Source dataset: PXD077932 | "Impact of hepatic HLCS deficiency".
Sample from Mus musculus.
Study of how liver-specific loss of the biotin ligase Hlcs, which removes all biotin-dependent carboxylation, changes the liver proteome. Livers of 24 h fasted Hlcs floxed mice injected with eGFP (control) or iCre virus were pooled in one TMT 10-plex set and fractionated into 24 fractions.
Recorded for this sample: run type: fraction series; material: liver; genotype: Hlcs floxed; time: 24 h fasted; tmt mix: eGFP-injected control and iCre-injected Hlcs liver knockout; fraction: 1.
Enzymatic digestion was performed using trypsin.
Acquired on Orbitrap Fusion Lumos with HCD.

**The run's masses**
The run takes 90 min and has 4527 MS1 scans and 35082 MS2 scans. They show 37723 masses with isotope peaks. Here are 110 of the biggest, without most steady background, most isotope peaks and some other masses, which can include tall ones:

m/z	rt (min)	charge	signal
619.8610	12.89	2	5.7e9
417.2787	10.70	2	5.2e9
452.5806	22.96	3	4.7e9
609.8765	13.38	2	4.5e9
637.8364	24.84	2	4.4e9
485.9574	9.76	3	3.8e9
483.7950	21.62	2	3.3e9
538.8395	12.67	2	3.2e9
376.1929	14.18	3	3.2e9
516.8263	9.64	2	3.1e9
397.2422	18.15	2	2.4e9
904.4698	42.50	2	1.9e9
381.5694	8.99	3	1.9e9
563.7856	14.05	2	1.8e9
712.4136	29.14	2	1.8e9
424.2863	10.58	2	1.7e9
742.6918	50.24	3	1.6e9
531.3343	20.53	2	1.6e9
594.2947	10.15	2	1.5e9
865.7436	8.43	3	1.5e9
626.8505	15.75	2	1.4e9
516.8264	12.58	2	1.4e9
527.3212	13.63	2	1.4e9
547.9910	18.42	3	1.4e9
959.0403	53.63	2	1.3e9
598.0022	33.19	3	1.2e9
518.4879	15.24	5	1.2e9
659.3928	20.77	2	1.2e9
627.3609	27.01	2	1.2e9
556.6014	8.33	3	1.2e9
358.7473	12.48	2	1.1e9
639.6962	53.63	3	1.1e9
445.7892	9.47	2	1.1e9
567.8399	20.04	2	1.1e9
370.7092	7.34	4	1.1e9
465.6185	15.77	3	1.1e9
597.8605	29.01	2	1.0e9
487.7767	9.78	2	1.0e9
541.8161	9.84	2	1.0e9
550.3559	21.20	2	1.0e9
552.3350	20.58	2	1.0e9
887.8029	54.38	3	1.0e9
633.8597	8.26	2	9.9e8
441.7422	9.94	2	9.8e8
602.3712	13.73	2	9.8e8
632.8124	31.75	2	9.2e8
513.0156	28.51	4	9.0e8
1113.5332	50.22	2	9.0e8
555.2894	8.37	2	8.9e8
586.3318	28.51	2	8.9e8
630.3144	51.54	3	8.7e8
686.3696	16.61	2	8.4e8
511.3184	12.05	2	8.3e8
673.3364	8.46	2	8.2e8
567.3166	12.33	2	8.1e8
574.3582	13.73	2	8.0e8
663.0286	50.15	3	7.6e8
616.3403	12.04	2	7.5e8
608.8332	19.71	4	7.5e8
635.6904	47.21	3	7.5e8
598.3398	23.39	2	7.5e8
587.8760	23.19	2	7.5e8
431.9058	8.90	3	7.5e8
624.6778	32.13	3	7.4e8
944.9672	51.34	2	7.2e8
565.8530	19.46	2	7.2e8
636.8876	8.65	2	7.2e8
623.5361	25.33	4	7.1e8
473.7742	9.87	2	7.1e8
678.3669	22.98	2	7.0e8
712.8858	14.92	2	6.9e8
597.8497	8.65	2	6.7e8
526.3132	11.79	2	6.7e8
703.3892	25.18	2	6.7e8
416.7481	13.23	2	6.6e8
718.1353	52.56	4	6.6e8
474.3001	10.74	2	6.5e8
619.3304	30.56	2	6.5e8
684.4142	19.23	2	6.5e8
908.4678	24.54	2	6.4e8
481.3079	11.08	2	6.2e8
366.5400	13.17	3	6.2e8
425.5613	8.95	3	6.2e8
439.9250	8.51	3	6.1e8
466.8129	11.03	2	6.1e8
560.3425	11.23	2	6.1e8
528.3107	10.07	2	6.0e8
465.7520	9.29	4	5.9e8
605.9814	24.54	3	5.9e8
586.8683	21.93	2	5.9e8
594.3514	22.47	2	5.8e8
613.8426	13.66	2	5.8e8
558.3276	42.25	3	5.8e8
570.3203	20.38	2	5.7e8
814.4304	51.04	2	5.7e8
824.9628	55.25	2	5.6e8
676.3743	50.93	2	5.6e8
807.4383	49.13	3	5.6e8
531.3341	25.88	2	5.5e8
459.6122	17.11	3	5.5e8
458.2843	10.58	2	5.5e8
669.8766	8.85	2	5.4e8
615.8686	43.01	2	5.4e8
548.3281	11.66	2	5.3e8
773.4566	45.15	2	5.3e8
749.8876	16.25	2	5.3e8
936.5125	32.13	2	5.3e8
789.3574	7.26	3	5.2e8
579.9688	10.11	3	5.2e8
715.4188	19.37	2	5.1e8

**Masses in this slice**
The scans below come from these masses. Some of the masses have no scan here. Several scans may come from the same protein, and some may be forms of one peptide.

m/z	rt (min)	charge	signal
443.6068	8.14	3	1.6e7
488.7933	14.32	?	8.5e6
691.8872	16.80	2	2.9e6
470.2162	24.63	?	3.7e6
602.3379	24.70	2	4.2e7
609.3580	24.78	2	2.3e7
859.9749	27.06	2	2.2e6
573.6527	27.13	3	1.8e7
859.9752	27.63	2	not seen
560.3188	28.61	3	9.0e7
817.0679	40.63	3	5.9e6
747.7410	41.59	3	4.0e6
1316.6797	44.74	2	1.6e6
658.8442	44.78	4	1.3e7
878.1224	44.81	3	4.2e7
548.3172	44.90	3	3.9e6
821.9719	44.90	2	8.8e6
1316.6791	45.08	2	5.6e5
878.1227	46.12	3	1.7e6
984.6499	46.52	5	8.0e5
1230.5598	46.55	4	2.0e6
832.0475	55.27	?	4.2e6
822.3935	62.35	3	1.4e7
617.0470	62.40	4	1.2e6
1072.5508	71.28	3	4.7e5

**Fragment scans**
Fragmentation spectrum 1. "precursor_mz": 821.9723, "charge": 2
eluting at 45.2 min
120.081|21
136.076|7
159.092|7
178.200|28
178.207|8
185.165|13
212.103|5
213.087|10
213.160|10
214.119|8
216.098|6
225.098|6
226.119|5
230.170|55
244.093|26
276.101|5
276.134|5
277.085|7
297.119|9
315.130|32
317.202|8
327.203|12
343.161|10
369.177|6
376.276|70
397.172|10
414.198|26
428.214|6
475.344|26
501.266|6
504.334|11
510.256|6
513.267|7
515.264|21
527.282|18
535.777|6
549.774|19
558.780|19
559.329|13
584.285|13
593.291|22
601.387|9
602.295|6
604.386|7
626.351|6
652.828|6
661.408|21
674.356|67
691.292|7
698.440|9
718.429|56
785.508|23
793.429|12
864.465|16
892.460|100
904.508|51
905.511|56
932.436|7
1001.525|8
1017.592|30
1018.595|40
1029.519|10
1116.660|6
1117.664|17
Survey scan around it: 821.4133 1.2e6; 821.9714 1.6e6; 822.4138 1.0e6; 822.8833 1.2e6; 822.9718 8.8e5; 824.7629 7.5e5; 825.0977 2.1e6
Annotation: 376.276 y1, 475.344 y2, 604.386 y3, 661.408 y4, 718.429 y5, 904.508 y6, 1017.592 y7, 1116.660 y8, 213.160 b2, 327.203 b3, 527.282 b5, 626.351 b6, 510.256 b5-NH3, 185.165 a2, 244.093 internal GGE, 297.119 internal NEA-H2O, 315.130 internal NEA, 343.161 internal VNE, 414.198 internal VNEA, 159.092 imm. W, 230.170 intact tag, 905.511 y6 isotope
What it could be: {"IVNEAVIWGGEVK[+229.1629]": "high, 99%"}

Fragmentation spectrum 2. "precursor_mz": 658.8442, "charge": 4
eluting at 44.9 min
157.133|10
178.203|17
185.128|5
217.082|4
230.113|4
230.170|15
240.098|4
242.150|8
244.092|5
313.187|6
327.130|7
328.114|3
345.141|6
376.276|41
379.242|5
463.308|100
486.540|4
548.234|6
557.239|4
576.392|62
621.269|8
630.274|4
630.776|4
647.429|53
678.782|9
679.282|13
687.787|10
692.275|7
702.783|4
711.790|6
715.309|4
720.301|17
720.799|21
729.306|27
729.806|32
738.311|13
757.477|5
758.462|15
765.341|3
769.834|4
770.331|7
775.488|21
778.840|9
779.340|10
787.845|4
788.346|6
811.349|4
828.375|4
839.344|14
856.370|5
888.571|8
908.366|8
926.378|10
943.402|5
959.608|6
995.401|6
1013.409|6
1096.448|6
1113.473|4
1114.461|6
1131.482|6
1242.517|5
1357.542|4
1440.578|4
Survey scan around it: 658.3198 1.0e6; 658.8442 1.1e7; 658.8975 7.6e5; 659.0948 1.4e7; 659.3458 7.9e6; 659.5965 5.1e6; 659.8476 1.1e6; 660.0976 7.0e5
Annotation: 376.276 y1, 463.308 y2, 576.392 y3, 647.429 y4, 775.488 y5, 888.571 y6, 959.608 y7, 856.370 b8, 943.402 b9, 1131.482 b11, 630.274 b12++, 687.787 b13++, 738.311 b14++, 787.845 b15++, 757.477 y5-H2O, 758.462 y5-NH3, 379.242 y5-H2O++, 240.098 b2-NH3, 692.275 b7-NH3, 839.344 b8-NH3, 926.378 b9-NH3, 1013.409 b10-NH3, 1113.473 b11-H2O, 1114.461 b11-NH3, 557.239 b11-H2O++, 1242.517 b12-NH3, 621.269 b12-H2O++, 1357.542 b13-NH3, 678.782 b13-H2O++, 729.306 b14-H2O++, 778.840 b15-H2O++, 828.375 b16-H2O++, 157.133 internal AL-CO, 185.128 internal AL, 217.082 internal DT, 230.113 internal TQ, 242.150 internal LQ, 244.092 internal QD, 313.187 internal ALQ, 327.130 internal TQD-H2O, 345.141 internal TQD, 230.170 intact tag, 630.776 b12++ isotope, 679.282 b13-H2O++ isotope, 729.806 b14-H2O++ isotope, 779.340 b15-H2O++ isotope, 788.346 b15++ isotope
What it could be: {"QQNSHGGFSSTQDTVVALQALSK[+229.1629]": "high, 99%"}

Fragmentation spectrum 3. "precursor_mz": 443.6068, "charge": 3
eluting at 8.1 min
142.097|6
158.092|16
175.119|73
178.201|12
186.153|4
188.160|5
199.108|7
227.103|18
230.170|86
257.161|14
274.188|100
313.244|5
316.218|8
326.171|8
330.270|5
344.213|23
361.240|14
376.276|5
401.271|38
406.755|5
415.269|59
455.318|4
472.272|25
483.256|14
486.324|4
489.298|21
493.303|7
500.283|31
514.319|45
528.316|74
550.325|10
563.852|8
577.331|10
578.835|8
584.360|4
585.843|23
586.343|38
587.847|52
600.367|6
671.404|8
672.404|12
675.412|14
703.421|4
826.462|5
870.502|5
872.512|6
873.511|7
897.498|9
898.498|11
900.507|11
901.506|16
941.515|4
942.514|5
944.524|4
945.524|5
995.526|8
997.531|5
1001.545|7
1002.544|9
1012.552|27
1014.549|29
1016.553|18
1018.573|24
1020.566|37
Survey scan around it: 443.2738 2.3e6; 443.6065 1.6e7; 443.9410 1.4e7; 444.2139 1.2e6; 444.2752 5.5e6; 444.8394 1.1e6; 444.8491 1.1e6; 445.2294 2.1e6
Annotation: 175.119 y1, 274.188 y2, 500.283 y4, 493.303 y6++, 344.213 b1, 472.272 b2, 415.269 b3++, 528.316 b5++, 158.092 y1-NH3, 257.161 y2-NH3, 483.256 y4-NH3, 406.755 b3-NH3++, 316.218 a1, 326.171 internal PEV, 584.360 internal K[+229.1629]PE, 230.170 intact tag
What it could be: {"[+229.1629]-NQK[+229.1629]PEVR": "high, 99%"}

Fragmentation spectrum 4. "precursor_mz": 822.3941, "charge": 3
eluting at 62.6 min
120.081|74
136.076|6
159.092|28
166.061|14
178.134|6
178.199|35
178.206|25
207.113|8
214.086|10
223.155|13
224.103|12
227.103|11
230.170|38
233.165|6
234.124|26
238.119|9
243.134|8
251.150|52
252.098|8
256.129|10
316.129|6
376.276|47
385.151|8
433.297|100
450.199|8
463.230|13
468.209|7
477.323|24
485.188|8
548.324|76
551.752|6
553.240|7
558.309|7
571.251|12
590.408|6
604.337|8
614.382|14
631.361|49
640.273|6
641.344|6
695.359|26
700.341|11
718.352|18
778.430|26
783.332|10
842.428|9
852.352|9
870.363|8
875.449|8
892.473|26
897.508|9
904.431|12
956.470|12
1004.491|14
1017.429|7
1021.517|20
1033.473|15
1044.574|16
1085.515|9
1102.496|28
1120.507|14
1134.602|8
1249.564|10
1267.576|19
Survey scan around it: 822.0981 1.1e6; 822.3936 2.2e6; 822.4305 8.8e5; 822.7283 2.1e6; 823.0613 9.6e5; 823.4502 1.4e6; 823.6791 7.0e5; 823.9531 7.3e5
Annotation: 376.276 y1, 433.297 y2, 548.324 y3, 695.359 y4, 842.428 y5, 956.470 y6, 1085.515 y7, 251.150 b2, 463.230 b4, 718.352 b7, 904.431 b8, 1033.473 b9, 1120.507 b10, 1267.576 b11, 631.361 y4-CH4SO, 778.430 y5-CH4SO, 892.473 y6-CH4SO, 1021.517 y7-CH4SO, 1134.602 y8-CH4SO, 700.341 b7-H2O, 1102.496 b10-H2O, 551.752 b10-H2O++, 1249.564 b11-H2O, 223.155 a2, 238.119 internal PGT-H2O, 243.134 internal LE, 256.129 internal PGT, 316.129 internal WE, 468.209 internal PDPGT, 571.251 internal PGTWE, 120.081 imm. F, 159.092 imm. W, 230.170 intact tag
What it could be: {"LHPDPGTWESFLENFM[+15.9949]DGK[+229.1629]": "high, 99%"}

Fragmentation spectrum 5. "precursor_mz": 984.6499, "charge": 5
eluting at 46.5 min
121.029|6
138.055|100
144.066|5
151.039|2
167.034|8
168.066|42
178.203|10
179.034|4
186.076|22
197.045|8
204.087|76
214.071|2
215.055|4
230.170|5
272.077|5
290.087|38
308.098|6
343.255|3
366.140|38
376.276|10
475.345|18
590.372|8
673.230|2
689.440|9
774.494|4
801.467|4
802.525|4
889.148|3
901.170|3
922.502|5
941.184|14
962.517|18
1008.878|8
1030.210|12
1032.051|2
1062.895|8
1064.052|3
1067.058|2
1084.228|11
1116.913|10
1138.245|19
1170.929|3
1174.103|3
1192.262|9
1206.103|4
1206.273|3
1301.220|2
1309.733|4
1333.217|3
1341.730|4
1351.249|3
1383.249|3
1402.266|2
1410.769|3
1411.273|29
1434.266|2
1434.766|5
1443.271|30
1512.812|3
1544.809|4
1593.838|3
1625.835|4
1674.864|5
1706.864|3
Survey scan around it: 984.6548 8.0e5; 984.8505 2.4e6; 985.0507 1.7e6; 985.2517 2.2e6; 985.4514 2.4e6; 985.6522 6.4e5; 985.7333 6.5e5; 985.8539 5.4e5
Annotation: 376.276 y1, 475.345 y2, 590.372 y3, 689.440 y4, 802.525 y5, 1064.052 y17++, 343.255 b1, 1032.051 y17-CH4SO++, 138.055 HexNAc fragment, 144.066 HexNAc fragment, 168.066 HexNAc-2H2O, 186.076 HexNAc-H2O, 204.087 HexNAc, 290.087 NeuGc-H2O, 308.098 NeuGc, 366.140 HexHexNAc, 962.517 Y1+++, 1030.210 Y2+++, 1084.228 Y3+++, 1138.245 Y4+++, 1192.262 Y5+++, 1341.730 Y0++, 1443.271 Y1++, 1544.809 Y2++, 1625.835 Y3++, 1706.864 Y4++, 230.170 intact tag
What it could be: {"[+229.1629]-IN[+2236.7623]VSYTGERPSSNM[+15.9949]VIVDVK[+229.1629]": "fairly high, 90%"}

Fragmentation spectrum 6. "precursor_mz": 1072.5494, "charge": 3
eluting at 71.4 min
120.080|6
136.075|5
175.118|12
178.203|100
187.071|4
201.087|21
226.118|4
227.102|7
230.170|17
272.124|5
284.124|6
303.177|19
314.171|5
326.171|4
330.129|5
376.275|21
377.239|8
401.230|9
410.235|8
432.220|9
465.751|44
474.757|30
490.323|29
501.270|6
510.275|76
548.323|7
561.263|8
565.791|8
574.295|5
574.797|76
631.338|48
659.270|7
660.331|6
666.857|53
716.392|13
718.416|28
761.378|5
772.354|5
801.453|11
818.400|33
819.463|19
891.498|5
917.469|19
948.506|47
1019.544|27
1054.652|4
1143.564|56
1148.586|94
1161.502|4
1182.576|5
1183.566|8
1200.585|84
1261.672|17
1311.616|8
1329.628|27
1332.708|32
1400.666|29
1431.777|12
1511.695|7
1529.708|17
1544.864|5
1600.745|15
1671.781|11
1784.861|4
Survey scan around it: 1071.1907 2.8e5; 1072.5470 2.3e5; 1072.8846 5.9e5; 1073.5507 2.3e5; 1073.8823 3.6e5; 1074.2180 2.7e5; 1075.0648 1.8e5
Annotation: 175.118 y1, 303.177 y2, 432.220 y3, 561.263 y4, 660.331 y5, 761.378 y6, 818.400 y7, 917.469 y8, 1143.564 y10, 1200.585 y11, 1329.628 y12, 1400.666 y13, 1529.708 y14, 1600.745 y15, 1671.781 y16, 1784.861 y17, 377.239 b1, 490.323 b2, 718.416 b4, 819.463 b5, 948.506 b6, 1019.544 b7, 1148.586 b8, 1261.672 b9, 1332.708 b10, 1431.777 b11, 1544.864 b12, 1182.576 y11-H2O, 1183.566 y11-NH3, 1311.616 y12-H2O, 1511.695 y14-H2O, 801.453 b5-H2O, 187.071 internal EG, 201.087 internal EA, 227.102 internal PE, 272.124 internal AAE, 284.124 internal EGP, 314.171 internal AEL, 326.171 internal PEV, 330.129 internal EAE, 659.270 internal PMTEAE, 120.080 imm. F, 230.170 intact tag
What it could be: {"[+229.1629]-FLPMTEAELAVLAAEAEGPEVGTVEEQR": "high, 99%"}

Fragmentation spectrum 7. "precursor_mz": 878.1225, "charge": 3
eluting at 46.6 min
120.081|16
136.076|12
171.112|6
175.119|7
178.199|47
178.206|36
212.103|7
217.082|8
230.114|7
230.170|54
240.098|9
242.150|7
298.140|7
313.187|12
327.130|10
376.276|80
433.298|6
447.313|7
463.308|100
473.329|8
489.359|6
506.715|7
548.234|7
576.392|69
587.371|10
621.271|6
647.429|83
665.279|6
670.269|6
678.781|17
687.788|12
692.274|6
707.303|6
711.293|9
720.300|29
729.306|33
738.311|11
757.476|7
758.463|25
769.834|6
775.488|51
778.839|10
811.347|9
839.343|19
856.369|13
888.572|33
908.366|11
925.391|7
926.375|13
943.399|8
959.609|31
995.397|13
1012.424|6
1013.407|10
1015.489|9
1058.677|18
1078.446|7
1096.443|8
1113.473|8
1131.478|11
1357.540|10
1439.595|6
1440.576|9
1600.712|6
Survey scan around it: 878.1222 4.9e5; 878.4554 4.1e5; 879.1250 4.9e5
The same neutral mass as scan 2, in a different charge state, but 2 min later. Recurring here: that scan's b14++, y1, y2, y3, y4, y5, y6 and y7.
Annotation: 376.276 y1, 463.308 y2, 576.392 y3, 647.429 y4, 775.488 y5, 888.572 y6, 959.609 y7, 1058.677 y8, 856.369 b8, 943.399 b9, 1131.478 b11, 687.788 b13++, 738.311 b14++, 757.476 y5-H2O, 758.463 y5-NH3, 240.098 b2-NH3, 692.274 b7-NH3, 839.343 b8-NH3, 925.391 b9-H2O, 926.375 b9-NH3, 1012.424 b10-H2O, 1013.407 b10-NH3, 506.715 b10-H2O++, 1113.473 b11-H2O, 621.271 b12-H2O++, 1357.540 b13-NH3, 678.781 b13-H2O++, 729.306 b14-H2O++, 778.839 b15-H2O++, 171.112 internal VA, 212.103 internal TQ-H2O, 217.082 internal DT, 230.114 internal TQ, 242.150 internal LQ, 313.187 internal ALQ, 120.081 imm. F, 230.170 intact tag
What it could be: {"QQNSHGGFSSTQDTVVALQALSK[+229.1629]": "high, 99%"}

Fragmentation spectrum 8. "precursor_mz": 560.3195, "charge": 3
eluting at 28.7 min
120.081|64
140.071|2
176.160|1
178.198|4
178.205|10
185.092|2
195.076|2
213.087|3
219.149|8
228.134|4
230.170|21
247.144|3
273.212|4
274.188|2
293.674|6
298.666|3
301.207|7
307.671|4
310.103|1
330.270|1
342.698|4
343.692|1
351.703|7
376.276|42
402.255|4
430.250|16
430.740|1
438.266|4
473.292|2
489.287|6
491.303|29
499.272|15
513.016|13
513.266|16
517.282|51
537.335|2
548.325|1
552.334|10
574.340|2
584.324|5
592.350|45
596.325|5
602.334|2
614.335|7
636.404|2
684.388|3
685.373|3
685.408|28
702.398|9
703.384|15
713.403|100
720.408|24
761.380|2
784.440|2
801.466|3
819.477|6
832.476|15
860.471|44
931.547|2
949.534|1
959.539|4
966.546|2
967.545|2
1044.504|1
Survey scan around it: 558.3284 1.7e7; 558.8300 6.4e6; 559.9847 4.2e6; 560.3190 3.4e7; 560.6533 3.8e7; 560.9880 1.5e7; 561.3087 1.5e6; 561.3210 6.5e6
Annotation: 376.276 y1, 491.303 y2, 592.350 y3, 720.408 y4, 819.477 y5, 966.546 y6, 301.207 b1, 430.250 b2, 517.282 b3, 614.335 b4, 713.403 b5, 860.471 b6, 959.539 b7, 473.292 y2-H2O, 574.340 y3-H2O, 702.398 y4-H2O, 703.384 y4-NH3, 351.703 y4-H2O++, 801.466 y5-H2O, 499.272 b3-H2O, 596.325 b4-H2O, 273.212 a1, 402.255 a2, 489.287 a3, 685.408 a5, 832.476 a6, 931.547 a7, 185.092 internal SP, 219.149 internal VF-CO, 228.134 internal VQ, 247.144 internal VF, 120.081 imm. F, 230.170 intact tag, 967.545 y6 isotope
What it could be: {"[+229.1629]-AESPVFVQTDK[+229.1629]": "high, 99%"}

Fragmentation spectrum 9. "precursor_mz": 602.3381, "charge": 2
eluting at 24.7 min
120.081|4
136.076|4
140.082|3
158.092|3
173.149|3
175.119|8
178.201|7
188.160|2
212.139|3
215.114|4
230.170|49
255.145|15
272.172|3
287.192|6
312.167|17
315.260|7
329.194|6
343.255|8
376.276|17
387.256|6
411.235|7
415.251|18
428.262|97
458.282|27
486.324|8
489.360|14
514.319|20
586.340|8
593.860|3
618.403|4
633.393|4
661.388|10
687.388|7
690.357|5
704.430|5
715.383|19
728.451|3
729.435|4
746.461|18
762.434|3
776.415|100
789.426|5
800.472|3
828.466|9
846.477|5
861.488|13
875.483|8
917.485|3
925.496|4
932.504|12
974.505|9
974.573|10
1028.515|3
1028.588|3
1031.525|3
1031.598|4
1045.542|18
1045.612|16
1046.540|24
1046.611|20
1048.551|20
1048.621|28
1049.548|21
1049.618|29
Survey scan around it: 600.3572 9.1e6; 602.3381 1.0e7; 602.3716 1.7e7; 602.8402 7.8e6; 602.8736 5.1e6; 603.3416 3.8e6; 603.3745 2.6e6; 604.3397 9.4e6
Annotation: 175.119 y1, 272.172 y2, 329.194 y3, 428.262 y4, 690.357 y6, 789.426 y7, 917.485 y8, 287.192 b1, 415.251 b2, 514.319 b3, 661.388 b4, 776.415 b5, 875.483 b6, 932.504 b7, 158.092 y1-NH3, 255.145 y2-NH3, 312.167 y3-NH3, 411.235 y4-NH3, 387.256 a2, 486.324 a3, 633.393 a4, 120.081 imm. F, 230.170 intact tag
What it could be: {"[+229.1629]-GQVFDVGPR": "high, 99%"}

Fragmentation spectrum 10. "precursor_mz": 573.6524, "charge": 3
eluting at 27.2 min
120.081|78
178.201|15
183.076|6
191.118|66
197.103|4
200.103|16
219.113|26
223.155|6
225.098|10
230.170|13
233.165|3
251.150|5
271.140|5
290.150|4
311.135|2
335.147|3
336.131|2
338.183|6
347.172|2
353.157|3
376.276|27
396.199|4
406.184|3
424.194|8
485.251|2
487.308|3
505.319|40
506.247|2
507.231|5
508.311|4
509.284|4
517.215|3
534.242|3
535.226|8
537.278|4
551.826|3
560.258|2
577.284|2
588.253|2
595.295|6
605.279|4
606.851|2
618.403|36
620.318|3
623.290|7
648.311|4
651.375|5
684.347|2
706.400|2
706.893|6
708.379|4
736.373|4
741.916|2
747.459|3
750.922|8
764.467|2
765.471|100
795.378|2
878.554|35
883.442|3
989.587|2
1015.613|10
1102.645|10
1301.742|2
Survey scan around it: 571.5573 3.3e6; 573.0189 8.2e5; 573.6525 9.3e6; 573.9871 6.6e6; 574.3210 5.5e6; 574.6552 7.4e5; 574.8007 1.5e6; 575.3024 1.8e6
Annotation: 376.276 y1, 505.319 y2, 618.403 y3, 765.471 y4, 878.554 y5, 1015.613 y6, 508.311 y6++, 1102.645 y7, 551.826 y7++, 1301.742 y9, 651.375 y9++, 750.922 y11++, 219.113 b2, 290.150 b3, 487.308 y2-H2O, 747.459 y4-H2O, 606.851 y8-H2O++, 706.400 y10-H2O++, 706.893 y10-NH3++, 741.916 y11-H2O++, 191.118 a2, 197.103 internal SH-CO, 200.103 internal AQ, 223.155 internal HI-CO, 225.098 internal SH, 251.150 internal HI, 271.140 internal AQA, 335.147 internal QSH-H2O, 338.183 internal SHI, 347.172 internal FAQ, 353.157 internal QSH, 424.194 internal AQSH, 485.251 internal SHIF, 120.081 imm. F, 230.170 intact tag
What it could be: {"AFAQAQSHIFIEK[+229.1629]": "high, 99%"}

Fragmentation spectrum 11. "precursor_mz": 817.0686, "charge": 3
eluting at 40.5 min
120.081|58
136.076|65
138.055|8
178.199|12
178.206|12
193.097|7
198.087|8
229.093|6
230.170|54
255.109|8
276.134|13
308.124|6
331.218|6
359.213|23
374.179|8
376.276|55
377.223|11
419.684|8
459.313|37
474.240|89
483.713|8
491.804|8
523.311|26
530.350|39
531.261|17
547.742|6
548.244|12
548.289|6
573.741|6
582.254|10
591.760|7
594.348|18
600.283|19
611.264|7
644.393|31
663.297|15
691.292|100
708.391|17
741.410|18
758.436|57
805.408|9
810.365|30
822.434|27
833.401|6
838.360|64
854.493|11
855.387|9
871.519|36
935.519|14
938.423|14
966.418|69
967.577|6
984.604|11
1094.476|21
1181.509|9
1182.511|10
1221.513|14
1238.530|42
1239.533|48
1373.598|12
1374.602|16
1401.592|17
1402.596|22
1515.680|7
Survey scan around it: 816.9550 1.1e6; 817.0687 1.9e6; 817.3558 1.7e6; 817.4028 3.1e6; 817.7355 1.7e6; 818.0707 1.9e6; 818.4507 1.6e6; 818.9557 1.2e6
Annotation: 376.276 y1, 523.311 y2, 594.348 y3, 708.391 y4, 822.434 y5, 935.519 y6, 359.213 b1, 474.240 b2, 531.261 b3, 691.292 b4, 838.360 b5, 966.418 b6, 1094.476 b7, 1181.509 b8, 1238.530 b9, 1401.592 b10, 459.313 y2-CH4SO, 530.350 y3-CH4SO, 644.393 y4-CH4SO, 758.436 y5-CH4SO, 805.408 y5-NH3, 871.519 y6-CH4SO, 984.604 y7-CH4SO, 1221.513 b9-NH3, 331.218 a1, 663.297 a4, 810.365 a5, 938.423 a6, 1373.598 a10, 229.093 internal NN, 276.134 internal FQ, 308.124 internal SGY, 120.081 imm. F, 136.076 imm. Y, 230.170 intact tag, 1182.511 b8 isotope, 1239.533 b9 isotope, 1374.602 a10 isotope, 1402.596 b10 isotope
What it could be: {"[+229.1629]-EN[+0.9840]GC[+57.0215]FQQSGYLLNNAM[+15.9949]K[+229.1629]": "high, 99%"}

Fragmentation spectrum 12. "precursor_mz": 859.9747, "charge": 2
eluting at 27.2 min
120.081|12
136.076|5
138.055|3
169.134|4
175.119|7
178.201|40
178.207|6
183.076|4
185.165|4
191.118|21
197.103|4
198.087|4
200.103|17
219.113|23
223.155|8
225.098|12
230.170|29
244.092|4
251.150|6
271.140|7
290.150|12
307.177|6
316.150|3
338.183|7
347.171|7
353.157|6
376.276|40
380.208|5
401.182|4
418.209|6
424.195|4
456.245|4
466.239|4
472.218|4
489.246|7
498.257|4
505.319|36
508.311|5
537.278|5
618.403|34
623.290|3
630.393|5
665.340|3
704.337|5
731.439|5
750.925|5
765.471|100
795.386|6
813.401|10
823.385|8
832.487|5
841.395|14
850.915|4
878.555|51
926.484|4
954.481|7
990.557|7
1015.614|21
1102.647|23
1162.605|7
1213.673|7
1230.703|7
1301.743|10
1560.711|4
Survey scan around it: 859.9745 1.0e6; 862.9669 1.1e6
Same neutral mass as scan 10, in a different charge state and at about the same time. Recurring here: that scan's y3, y4, y5, y6, y6++, y7, y9 and y11++.
Annotation: 376.276 y1, 505.319 y2, 618.403 y3, 765.471 y4, 878.555 y5, 1015.614 y6, 508.311 y6++, 1102.647 y7, 1230.703 y8, 1301.743 y9, 750.925 y11++, 219.113 b2, 290.150 b3, 418.209 b4, 489.246 b5, 704.337 b7, 841.395 b8, 954.481 b9, 1213.673 y8-NH3, 401.182 b4-NH3, 472.218 b5-NH3, 823.385 b8-H2O, 191.118 a2, 813.401 a8, 926.484 a9, 197.103 internal SH-CO, 200.103 internal AQ, 223.155 internal HI-CO, 225.098 internal SH, 251.150 internal HI, 271.140 internal AQA, 338.183 internal SHI, 347.171 internal FAQ, 353.157 internal QSH, 424.195 internal AQSH, 466.239 internal QSHI, 120.081 imm. F, 230.170 intact tag
What it could be: {"AFAQAQSHIFIEK[+229.1629]": "high, 99%"}

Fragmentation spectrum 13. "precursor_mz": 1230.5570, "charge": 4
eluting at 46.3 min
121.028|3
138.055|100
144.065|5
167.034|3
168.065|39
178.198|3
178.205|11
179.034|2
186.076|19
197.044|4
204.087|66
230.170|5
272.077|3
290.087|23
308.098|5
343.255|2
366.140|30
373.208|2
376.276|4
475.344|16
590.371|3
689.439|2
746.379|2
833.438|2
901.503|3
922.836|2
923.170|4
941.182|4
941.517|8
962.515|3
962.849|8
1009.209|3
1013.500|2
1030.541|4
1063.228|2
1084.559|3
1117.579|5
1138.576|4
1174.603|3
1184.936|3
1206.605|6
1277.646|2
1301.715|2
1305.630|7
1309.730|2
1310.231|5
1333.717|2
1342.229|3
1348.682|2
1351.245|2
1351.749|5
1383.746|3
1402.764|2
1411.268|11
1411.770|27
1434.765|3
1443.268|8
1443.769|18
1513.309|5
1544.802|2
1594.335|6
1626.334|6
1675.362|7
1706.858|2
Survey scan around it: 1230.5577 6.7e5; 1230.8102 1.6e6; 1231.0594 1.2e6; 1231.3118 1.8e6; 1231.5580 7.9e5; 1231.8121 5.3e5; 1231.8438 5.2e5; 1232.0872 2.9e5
Annotation: 376.276 y1, 475.344 y2, 590.371 y3, 689.439 y4, 343.255 b1, 138.055 HexNAc fragment, 144.065 HexNAc fragment, 168.065 HexNAc-2H2O, 186.076 HexNAc-H2O, 204.087 HexNAc, 290.087 NeuGc-H2O, 308.098 NeuGc, 366.140 HexHexNAc, 962.515 Y1+++, 1443.268 Y1++, 1544.802 Y2++, 1706.858 Y4++, 230.170 intact tag, 962.849 Y1+++ isotope, 1443.769 Y1++ isotope
What it could be: {"[+229.1629]-IN[+2236.7623]VSYTGERPSSNM[+15.9949]VIVDVK[+229.1629]": "fairly high, 90%"}

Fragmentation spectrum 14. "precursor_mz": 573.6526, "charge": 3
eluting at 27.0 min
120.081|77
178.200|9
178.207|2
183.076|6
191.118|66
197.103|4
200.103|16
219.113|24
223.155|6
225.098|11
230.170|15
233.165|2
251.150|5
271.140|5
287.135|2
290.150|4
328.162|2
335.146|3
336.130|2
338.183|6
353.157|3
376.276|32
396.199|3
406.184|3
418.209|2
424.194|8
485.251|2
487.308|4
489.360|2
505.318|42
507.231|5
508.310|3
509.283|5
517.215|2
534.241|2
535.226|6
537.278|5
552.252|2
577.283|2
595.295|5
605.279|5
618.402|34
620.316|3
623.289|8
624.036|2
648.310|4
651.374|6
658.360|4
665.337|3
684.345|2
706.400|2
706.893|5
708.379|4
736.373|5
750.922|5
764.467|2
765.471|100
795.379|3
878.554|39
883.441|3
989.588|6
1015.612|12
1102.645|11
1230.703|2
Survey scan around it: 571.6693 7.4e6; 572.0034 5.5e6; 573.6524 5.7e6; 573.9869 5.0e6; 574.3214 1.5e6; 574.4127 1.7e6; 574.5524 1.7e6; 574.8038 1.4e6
Same precursor as scan 10 and at about the same time. The peaks in common include scan 10's y3, y4, y5, y6, y6++, y7, y9++ and y11++.
Annotation: 376.276 y1, 505.318 y2, 618.402 y3, 765.471 y4, 878.554 y5, 1015.612 y6, 508.310 y6++, 1102.645 y7, 1230.703 y8, 651.374 y9++, 750.922 y11++, 219.113 b2, 290.150 b3, 418.209 b4, 487.308 y2-H2O, 706.400 y10-H2O++, 706.893 y10-NH3++, 191.118 a2, 197.103 internal SH-CO, 200.103 internal AQ, 223.155 internal HI-CO, 225.098 internal SH, 251.150 internal HI, 271.140 internal AQA, 287.135 internal AQS, 328.162 internal QAQ, 335.146 internal QSH-H2O, 338.183 internal SHI, 353.157 internal QSH, 424.194 internal AQSH, 485.251 internal SHIF, 120.081 imm. F, 230.170 intact tag
What it could be: {"AFAQAQSHIFIEK[+229.1629]": "high, 99%"}

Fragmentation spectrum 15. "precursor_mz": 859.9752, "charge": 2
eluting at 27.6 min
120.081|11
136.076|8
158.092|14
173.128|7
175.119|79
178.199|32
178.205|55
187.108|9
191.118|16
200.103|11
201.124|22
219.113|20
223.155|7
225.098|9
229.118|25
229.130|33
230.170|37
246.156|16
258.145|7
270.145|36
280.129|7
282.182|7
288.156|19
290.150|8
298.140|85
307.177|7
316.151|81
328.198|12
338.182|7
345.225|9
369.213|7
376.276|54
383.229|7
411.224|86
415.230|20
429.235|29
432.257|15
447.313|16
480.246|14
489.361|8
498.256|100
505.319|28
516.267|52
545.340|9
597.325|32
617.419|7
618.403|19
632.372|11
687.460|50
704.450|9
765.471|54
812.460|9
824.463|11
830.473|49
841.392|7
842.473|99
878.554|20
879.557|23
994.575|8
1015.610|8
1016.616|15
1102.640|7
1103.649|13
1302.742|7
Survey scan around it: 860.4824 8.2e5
The same neutral mass as scan 14, at another charge. Shared peaks include that scan's b3, y1, y2, y3, y4, y5, y6 and y7.
Annotation: 376.276 y1, 505.319 y2, 618.403 y3, 765.471 y4, 878.554 y5, 1015.610 y6, 1102.640 y7, 824.463 y12++, 219.113 b2, 290.150 b3, 841.392 b8, 191.118 a2, 120.081 imm. F, 230.170 intact tag, 879.557 y5 isotope
What it could be: {"AFAQAQSHIFIEK[+229.1629]": "high, 99%"}

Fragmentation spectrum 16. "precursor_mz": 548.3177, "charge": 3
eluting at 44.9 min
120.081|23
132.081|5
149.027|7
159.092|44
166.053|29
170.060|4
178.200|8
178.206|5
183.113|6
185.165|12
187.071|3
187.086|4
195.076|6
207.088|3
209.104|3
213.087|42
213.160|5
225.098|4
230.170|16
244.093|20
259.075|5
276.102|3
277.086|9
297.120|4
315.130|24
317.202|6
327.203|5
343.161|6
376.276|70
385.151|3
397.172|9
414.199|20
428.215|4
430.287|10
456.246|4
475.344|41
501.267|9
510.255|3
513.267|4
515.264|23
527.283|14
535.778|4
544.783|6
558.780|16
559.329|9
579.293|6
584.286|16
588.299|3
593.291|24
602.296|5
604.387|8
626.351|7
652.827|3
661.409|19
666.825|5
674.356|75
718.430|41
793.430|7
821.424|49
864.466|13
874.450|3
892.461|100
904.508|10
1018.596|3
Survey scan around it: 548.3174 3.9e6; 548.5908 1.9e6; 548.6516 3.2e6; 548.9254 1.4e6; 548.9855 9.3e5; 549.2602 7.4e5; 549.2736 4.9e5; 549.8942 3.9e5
The same neutral mass as scan 1, at another charge and at about the same time. Shared peaks include that scan's b5, b6, y1, y2, y3, y4, y5 and y6.
Annotation: 376.276 y1, 475.344 y2, 604.387 y3, 661.409 y4, 718.430 y5, 904.508 y6, 213.160 b2, 327.203 b3, 456.246 b4, 527.283 b5, 626.351 b6, 510.255 b5-NH3, 185.165 a2, 244.093 internal GGE, 297.120 internal NEA-H2O, 315.130 internal NEA, 343.161 internal VNE, 414.199 internal VNEA, 159.092 imm. W, 230.170 intact tag
What it could be: {"IVNEAVIWGGEVK[+229.1629]": "high, 99%"}

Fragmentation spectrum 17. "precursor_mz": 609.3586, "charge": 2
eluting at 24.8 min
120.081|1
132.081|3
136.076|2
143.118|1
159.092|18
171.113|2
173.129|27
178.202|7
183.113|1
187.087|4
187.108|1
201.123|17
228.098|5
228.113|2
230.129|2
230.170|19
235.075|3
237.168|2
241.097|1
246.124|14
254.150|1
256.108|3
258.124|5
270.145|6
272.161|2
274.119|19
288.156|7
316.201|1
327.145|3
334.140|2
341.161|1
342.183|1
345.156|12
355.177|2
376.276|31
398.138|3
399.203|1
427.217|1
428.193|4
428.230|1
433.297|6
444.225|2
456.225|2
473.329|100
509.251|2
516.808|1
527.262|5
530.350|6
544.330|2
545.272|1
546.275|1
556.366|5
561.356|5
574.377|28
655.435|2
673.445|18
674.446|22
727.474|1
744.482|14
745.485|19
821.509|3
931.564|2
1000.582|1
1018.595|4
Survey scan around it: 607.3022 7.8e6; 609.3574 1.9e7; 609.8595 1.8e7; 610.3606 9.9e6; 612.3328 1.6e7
Annotation: 376.276 y1, 473.329 y2, 574.377 y3, 673.445 y4, 744.482 y5, 201.123 b2, 288.156 b3, 545.272 b5, 556.366 y3-H2O, 655.435 y4-H2O, 183.113 b2-H2O, 270.145 b3-H2O, 456.225 b4-H2O, 527.262 b5-H2O, 173.129 a2, 143.118 internal AV-CO, 171.113 internal AV, 187.108 internal VS, 230.129 internal WA-CO, 246.124 internal SW-CO, 254.150 internal AVT-H2O, 256.108 internal SW-H2O, 258.124 internal WA, 272.161 internal AVT, 274.119 internal SW, 327.145 internal SWA-H2O, 345.156 internal SWA, 444.225 internal VSWA, 159.092 imm. W, 230.170 intact tag
What it could be: {"TVSWAVTPK[+229.1629]": "high, 99%"}

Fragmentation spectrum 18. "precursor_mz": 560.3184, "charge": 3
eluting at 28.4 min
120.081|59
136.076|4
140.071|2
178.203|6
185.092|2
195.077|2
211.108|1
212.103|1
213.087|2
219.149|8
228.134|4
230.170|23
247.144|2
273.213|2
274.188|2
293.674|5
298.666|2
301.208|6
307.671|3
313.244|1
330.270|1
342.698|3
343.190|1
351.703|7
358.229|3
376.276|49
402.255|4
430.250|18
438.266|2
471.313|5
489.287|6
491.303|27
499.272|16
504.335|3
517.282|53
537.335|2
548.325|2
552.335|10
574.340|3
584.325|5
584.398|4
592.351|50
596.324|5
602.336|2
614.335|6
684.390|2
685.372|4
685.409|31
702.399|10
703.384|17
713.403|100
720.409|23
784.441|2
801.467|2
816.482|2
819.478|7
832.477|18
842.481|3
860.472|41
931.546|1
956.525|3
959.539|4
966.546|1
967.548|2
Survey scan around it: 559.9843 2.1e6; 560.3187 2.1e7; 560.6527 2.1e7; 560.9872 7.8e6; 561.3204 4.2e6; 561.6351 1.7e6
The same precursor as scan 8 and at about the same time. The peaks in common include scan 8's b6, b7, y1, y2, y3, y4, y5 and y6.
Annotation: 376.276 y1, 491.303 y2, 592.351 y3, 720.409 y4, 819.478 y5, 966.546 y6, 301.208 b1, 430.250 b2, 517.282 b3, 614.335 b4, 713.403 b5, 860.472 b6, 959.539 b7, 574.340 y3-H2O, 702.399 y4-H2O, 703.384 y4-NH3, 351.703 y4-H2O++, 801.467 y5-H2O, 499.272 b3-H2O, 596.324 b4-H2O, 273.213 a1, 402.255 a2, 489.287 a3, 685.409 a5, 832.477 a6, 931.546 a7, 185.092 internal SP, 219.149 internal VF-CO, 228.134 internal VQ, 247.144 internal VF, 120.081 imm. F, 230.170 intact tag, 967.548 y6 isotope
What it could be: {"[+229.1629]-AESPVFVQTDK[+229.1629]": "high, 99%"}

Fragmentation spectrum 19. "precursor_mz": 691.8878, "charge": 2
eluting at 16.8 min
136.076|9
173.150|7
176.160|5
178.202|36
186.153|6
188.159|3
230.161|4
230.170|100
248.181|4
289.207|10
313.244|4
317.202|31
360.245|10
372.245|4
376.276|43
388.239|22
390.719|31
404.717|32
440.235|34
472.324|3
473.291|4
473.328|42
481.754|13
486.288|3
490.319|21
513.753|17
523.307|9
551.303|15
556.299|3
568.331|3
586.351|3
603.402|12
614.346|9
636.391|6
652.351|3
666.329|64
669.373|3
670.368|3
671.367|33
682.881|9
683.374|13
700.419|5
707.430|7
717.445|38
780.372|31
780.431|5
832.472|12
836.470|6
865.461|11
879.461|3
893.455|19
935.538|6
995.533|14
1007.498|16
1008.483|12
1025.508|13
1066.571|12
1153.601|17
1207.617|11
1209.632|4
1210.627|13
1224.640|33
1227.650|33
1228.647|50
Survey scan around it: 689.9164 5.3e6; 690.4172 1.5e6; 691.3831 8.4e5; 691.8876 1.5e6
Annotation: 376.276 y1, 490.319 y2, 603.402 y3, 717.445 y4, 832.472 y5, 995.533 y6, 1066.571 y7, 317.202 b1, 388.239 b2, 551.303 b3, 666.329 b4, 780.372 b5, 893.455 b6, 1007.498 b7, 473.291 y2-NH3, 700.419 y4-NH3, 289.207 a1, 360.245 a2, 523.307 a3, 865.461 a6, 682.881 p-H2O++, 683.374 p-NH3++, 136.076 imm. Y, 230.170 intact tag
What it could be: {"[+229.1629]-SAYDNLNK[+229.1629]": "high, 99%"}

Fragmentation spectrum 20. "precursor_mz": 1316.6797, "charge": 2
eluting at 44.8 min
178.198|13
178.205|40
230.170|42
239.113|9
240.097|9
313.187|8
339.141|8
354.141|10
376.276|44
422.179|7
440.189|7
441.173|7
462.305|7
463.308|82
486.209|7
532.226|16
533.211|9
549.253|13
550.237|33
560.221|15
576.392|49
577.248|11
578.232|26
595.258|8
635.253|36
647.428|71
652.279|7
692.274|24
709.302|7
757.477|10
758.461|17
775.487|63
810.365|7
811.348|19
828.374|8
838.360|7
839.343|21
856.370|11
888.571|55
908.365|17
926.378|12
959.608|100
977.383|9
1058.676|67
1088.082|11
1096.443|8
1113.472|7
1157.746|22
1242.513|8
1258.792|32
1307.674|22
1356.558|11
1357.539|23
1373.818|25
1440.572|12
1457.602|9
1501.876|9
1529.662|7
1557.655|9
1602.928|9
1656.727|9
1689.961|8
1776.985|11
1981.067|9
Same neutral mass as scan 7, at another charge, but 2 min earlier. Recurring here: that scan's y1, y2, y3, y4, y5, y6, y7 and y8.
Annotation: 376.276 y1, 463.308 y2, 576.392 y3, 647.428 y4, 775.487 y5, 888.571 y6, 959.608 y7, 1058.676 y8, 1157.746 y9, 1258.792 y10, 1373.818 y11, 1501.876 y12, 1602.928 y13, 1689.961 y14, 1776.985 y15, 1981.067 y17, 1088.082 y19++, 595.258 b5, 652.279 b6, 709.302 b7, 856.370 b8, 757.477 y5-H2O, 758.461 y5-NH3, 239.113 b2-H2O, 240.097 b2-NH3, 354.141 b3-NH3, 440.189 b4-H2O, 441.173 b4-NH3, 577.248 b5-H2O, 578.232 b5-NH3, 635.253 b6-NH3, 692.274 b7-NH3, 838.360 b8-H2O, 839.343 b8-NH3, 926.378 b9-NH3, 1113.472 b11-H2O, 1242.513 b12-NH3, 1356.558 b13-H2O, 1357.539 b13-NH3, 1457.602 b14-H2O, 1557.655 b15-NH3, 1656.727 b16-NH3, 828.374 b16-H2O++, 1307.674 p-H2O++, 313.187 internal ALQ, 339.141 internal NSH, 230.170 intact tag
What it could be: {"QQNSHGGFSSTQDTVVALQALSK[+229.1629]": "high, 99%"}

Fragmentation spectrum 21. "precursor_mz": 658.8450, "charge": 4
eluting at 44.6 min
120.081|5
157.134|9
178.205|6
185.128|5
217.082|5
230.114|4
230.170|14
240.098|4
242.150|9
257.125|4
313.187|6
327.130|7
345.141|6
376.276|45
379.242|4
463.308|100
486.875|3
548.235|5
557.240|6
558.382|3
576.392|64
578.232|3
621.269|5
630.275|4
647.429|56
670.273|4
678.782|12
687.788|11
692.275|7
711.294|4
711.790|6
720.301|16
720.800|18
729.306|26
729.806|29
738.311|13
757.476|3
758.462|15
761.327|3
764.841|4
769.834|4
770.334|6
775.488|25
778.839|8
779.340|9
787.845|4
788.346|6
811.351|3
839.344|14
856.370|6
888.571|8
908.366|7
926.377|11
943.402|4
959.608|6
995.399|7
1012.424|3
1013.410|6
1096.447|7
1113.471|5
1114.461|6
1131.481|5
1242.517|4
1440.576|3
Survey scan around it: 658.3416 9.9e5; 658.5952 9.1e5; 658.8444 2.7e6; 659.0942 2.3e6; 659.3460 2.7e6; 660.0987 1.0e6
The same precursor as scan 2 and at about the same time. Recurring here: scan 2's b15++, y1, y2, y3, y4, y5, y6 and y7.
Annotation: 376.276 y1, 463.308 y2, 576.392 y3, 647.429 y4, 775.488 y5, 888.571 y6, 959.608 y7, 257.125 b2, 856.370 b8, 943.402 b9, 1131.481 b11, 630.275 b12++, 687.788 b13++, 738.311 b14++, 787.845 b15++, 558.382 y3-H2O, 757.476 y5-H2O, 758.462 y5-NH3, 379.242 y5-H2O++, 240.098 b2-NH3, 578.232 b5-NH3, 692.275 b7-NH3, 839.344 b8-NH3, 926.377 b9-NH3, 1012.424 b10-H2O, 1013.410 b10-NH3, 1113.471 b11-H2O, 1114.461 b11-NH3, 557.240 b11-H2O++, 1242.517 b12-NH3, 621.269 b12-H2O++, 678.782 b13-H2O++, 729.306 b14-H2O++, 778.839 b15-H2O++, 779.340 b15-NH3++, 157.134 internal AL-CO, 185.128 internal AL, 217.082 internal DT, 230.114 internal TQ, 242.150 internal LQ, 313.187 internal ALQ, 327.130 internal TQD-H2O, 345.141 internal TQD, 120.081 imm. F, 230.170 intact tag, 729.806 b14-H2O++ isotope, 788.346 b15++ isotope
What it could be: {"QQNSHGGFSSTQDTVVALQALSK[+229.1629]": "high, 99%"}

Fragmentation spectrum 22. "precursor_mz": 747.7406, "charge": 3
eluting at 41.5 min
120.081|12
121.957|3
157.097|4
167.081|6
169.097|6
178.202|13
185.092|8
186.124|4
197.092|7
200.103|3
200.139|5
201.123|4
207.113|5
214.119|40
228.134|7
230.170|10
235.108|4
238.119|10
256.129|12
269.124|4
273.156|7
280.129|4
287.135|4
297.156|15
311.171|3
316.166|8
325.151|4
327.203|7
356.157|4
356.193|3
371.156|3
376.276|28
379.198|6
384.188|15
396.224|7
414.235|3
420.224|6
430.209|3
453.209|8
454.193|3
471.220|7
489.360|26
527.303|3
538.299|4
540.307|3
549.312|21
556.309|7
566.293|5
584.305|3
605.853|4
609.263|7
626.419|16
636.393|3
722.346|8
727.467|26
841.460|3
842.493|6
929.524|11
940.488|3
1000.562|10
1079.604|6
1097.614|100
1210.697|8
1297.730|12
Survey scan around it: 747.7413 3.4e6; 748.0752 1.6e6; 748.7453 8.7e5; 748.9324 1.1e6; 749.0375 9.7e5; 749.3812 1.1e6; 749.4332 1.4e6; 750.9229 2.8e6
Annotation: 376.276 y1, 489.360 y2, 626.419 y3, 727.467 y4, 842.493 y5, 929.524 y6, 1000.562 y7, 1097.614 y8, 549.312 y8++, 1210.697 y9, 605.853 y9++, 1297.730 y10, 214.119 b2, 327.203 b3, 414.235 b4, 1079.604 y8-H2O, 540.307 y8-H2O++, 197.092 b2-NH3, 396.224 b4-H2O, 186.124 a2, 157.097 internal PS-CO, 167.081 internal PS-H2O, 169.097 internal PA, 185.092 internal PS, 200.103 internal AQ, 200.139 internal NL-CO, 201.123 internal LS, 207.113 internal SF-CO, 228.134 internal NL, 235.108 internal SF, 238.119 internal PSA-H2O, 256.129 internal PSA, 269.124 internal SAQ-H2O, 287.135 internal SAQ, 371.156 internal PASD, 384.188 internal PSAQ, 471.220 internal PSAQS, 584.305 internal PSAQSL, 609.263 internal PASDTH, 120.081 imm. F, 230.170 intact tag
What it could be: {"VNLSFPSAQSLPASDTHLK[+229.1629]": "high, 99%"}

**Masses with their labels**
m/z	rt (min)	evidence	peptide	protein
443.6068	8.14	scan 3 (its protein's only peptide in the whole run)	[+229.1629]-NQK[+229.1629]PEVR	Rpl24 (rests on one peptide)
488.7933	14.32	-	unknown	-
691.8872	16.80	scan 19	[+229.1629]-SAYDNLNK[+229.1629]	Mapk1
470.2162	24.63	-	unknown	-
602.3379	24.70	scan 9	[+229.1629]-GQVFDVGPR	Mapk1
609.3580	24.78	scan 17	TVSWAVTPK[+229.1629]	Pzp
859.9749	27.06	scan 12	AFAQAQSHIFIEK[+229.1629]	Pzp
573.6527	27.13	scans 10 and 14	AFAQAQSHIFIEK[+229.1629]	Pzp
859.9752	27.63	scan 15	AFAQAQSHIFIEK[+229.1629]	Pzp
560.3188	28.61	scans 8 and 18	[+229.1629]-AESPVFVQTDK[+229.1629]	Pzp
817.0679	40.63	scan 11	[+229.1629]-EN[+0.9840]GC[+57.0215]FQQSGYLLNNAM[+15.9949]K[+229.1629]	Pzp
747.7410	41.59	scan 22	VNLSFPSAQSLPASDTHLK[+229.1629]	Pzp
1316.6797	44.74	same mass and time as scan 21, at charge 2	QQNSHGGFSSTQDTVVALQALSK[+229.1629]	Pzp
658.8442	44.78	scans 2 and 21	QQNSHGGFSSTQDTVVALQALSK[+229.1629]	Pzp
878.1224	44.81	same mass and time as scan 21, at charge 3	QQNSHGGFSSTQDTVVALQALSK[+229.1629]	Pzp
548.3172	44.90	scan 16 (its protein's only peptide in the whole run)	IVNEAVIWGGEVK[+229.1629]	Acot4 (rests on one peptide)
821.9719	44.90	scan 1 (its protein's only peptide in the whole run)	IVNEAVIWGGEVK[+229.1629]	Acot4 (rests on one peptide)
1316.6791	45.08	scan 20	QQNSHGGFSSTQDTVVALQALSK[+229.1629]	Pzp
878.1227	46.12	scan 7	QQNSHGGFSSTQDTVVALQALSK[+229.1629]	Pzp
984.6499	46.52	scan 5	[+229.1629]-IN[+2236.7623]VSYTGERPSSNM[+15.9949]VIVDVK[+229.1629]	Pzp
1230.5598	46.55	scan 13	[+229.1629]-IN[+2236.7623]VSYTGERPSSNM[+15.9949]VIVDVK[+229.1629]	Pzp
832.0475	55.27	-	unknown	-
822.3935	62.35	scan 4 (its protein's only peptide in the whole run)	LHPDPGTWESFLENFM[+15.9949]DGK[+229.1629]	Sult1a1 (rests on one peptide)
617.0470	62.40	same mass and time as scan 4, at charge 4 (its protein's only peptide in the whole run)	LHPDPGTWESFLENFM[+15.9949]DGK[+229.1629]	Sult1a1 (rests on one peptide)
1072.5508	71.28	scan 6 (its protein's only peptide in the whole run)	[+229.1629]-FLPMTEAELAVLAAEAEGPEVGTVEEQR	Plin5 (rests on one peptide)

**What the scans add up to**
- Scans 2, 5, 7, 8, 10, 11, 12, 13, 14, 15, 17, 18, 20, 21 and 22: 7 peptides of Pregnancy zone protein (Pzp, Q61838). These scans cover residues 123-133, 567-585, 867-875, 1061-1073, 1089-1105, 1259-1281 and 1384-1403 of its 1495 residues.
- Scans 9 and 19: 2 peptides of Mitogen-activated protein kinase 1 (Mapk1, P63085). These scans cover residues 14-22 and 39-46 of its 358 residues.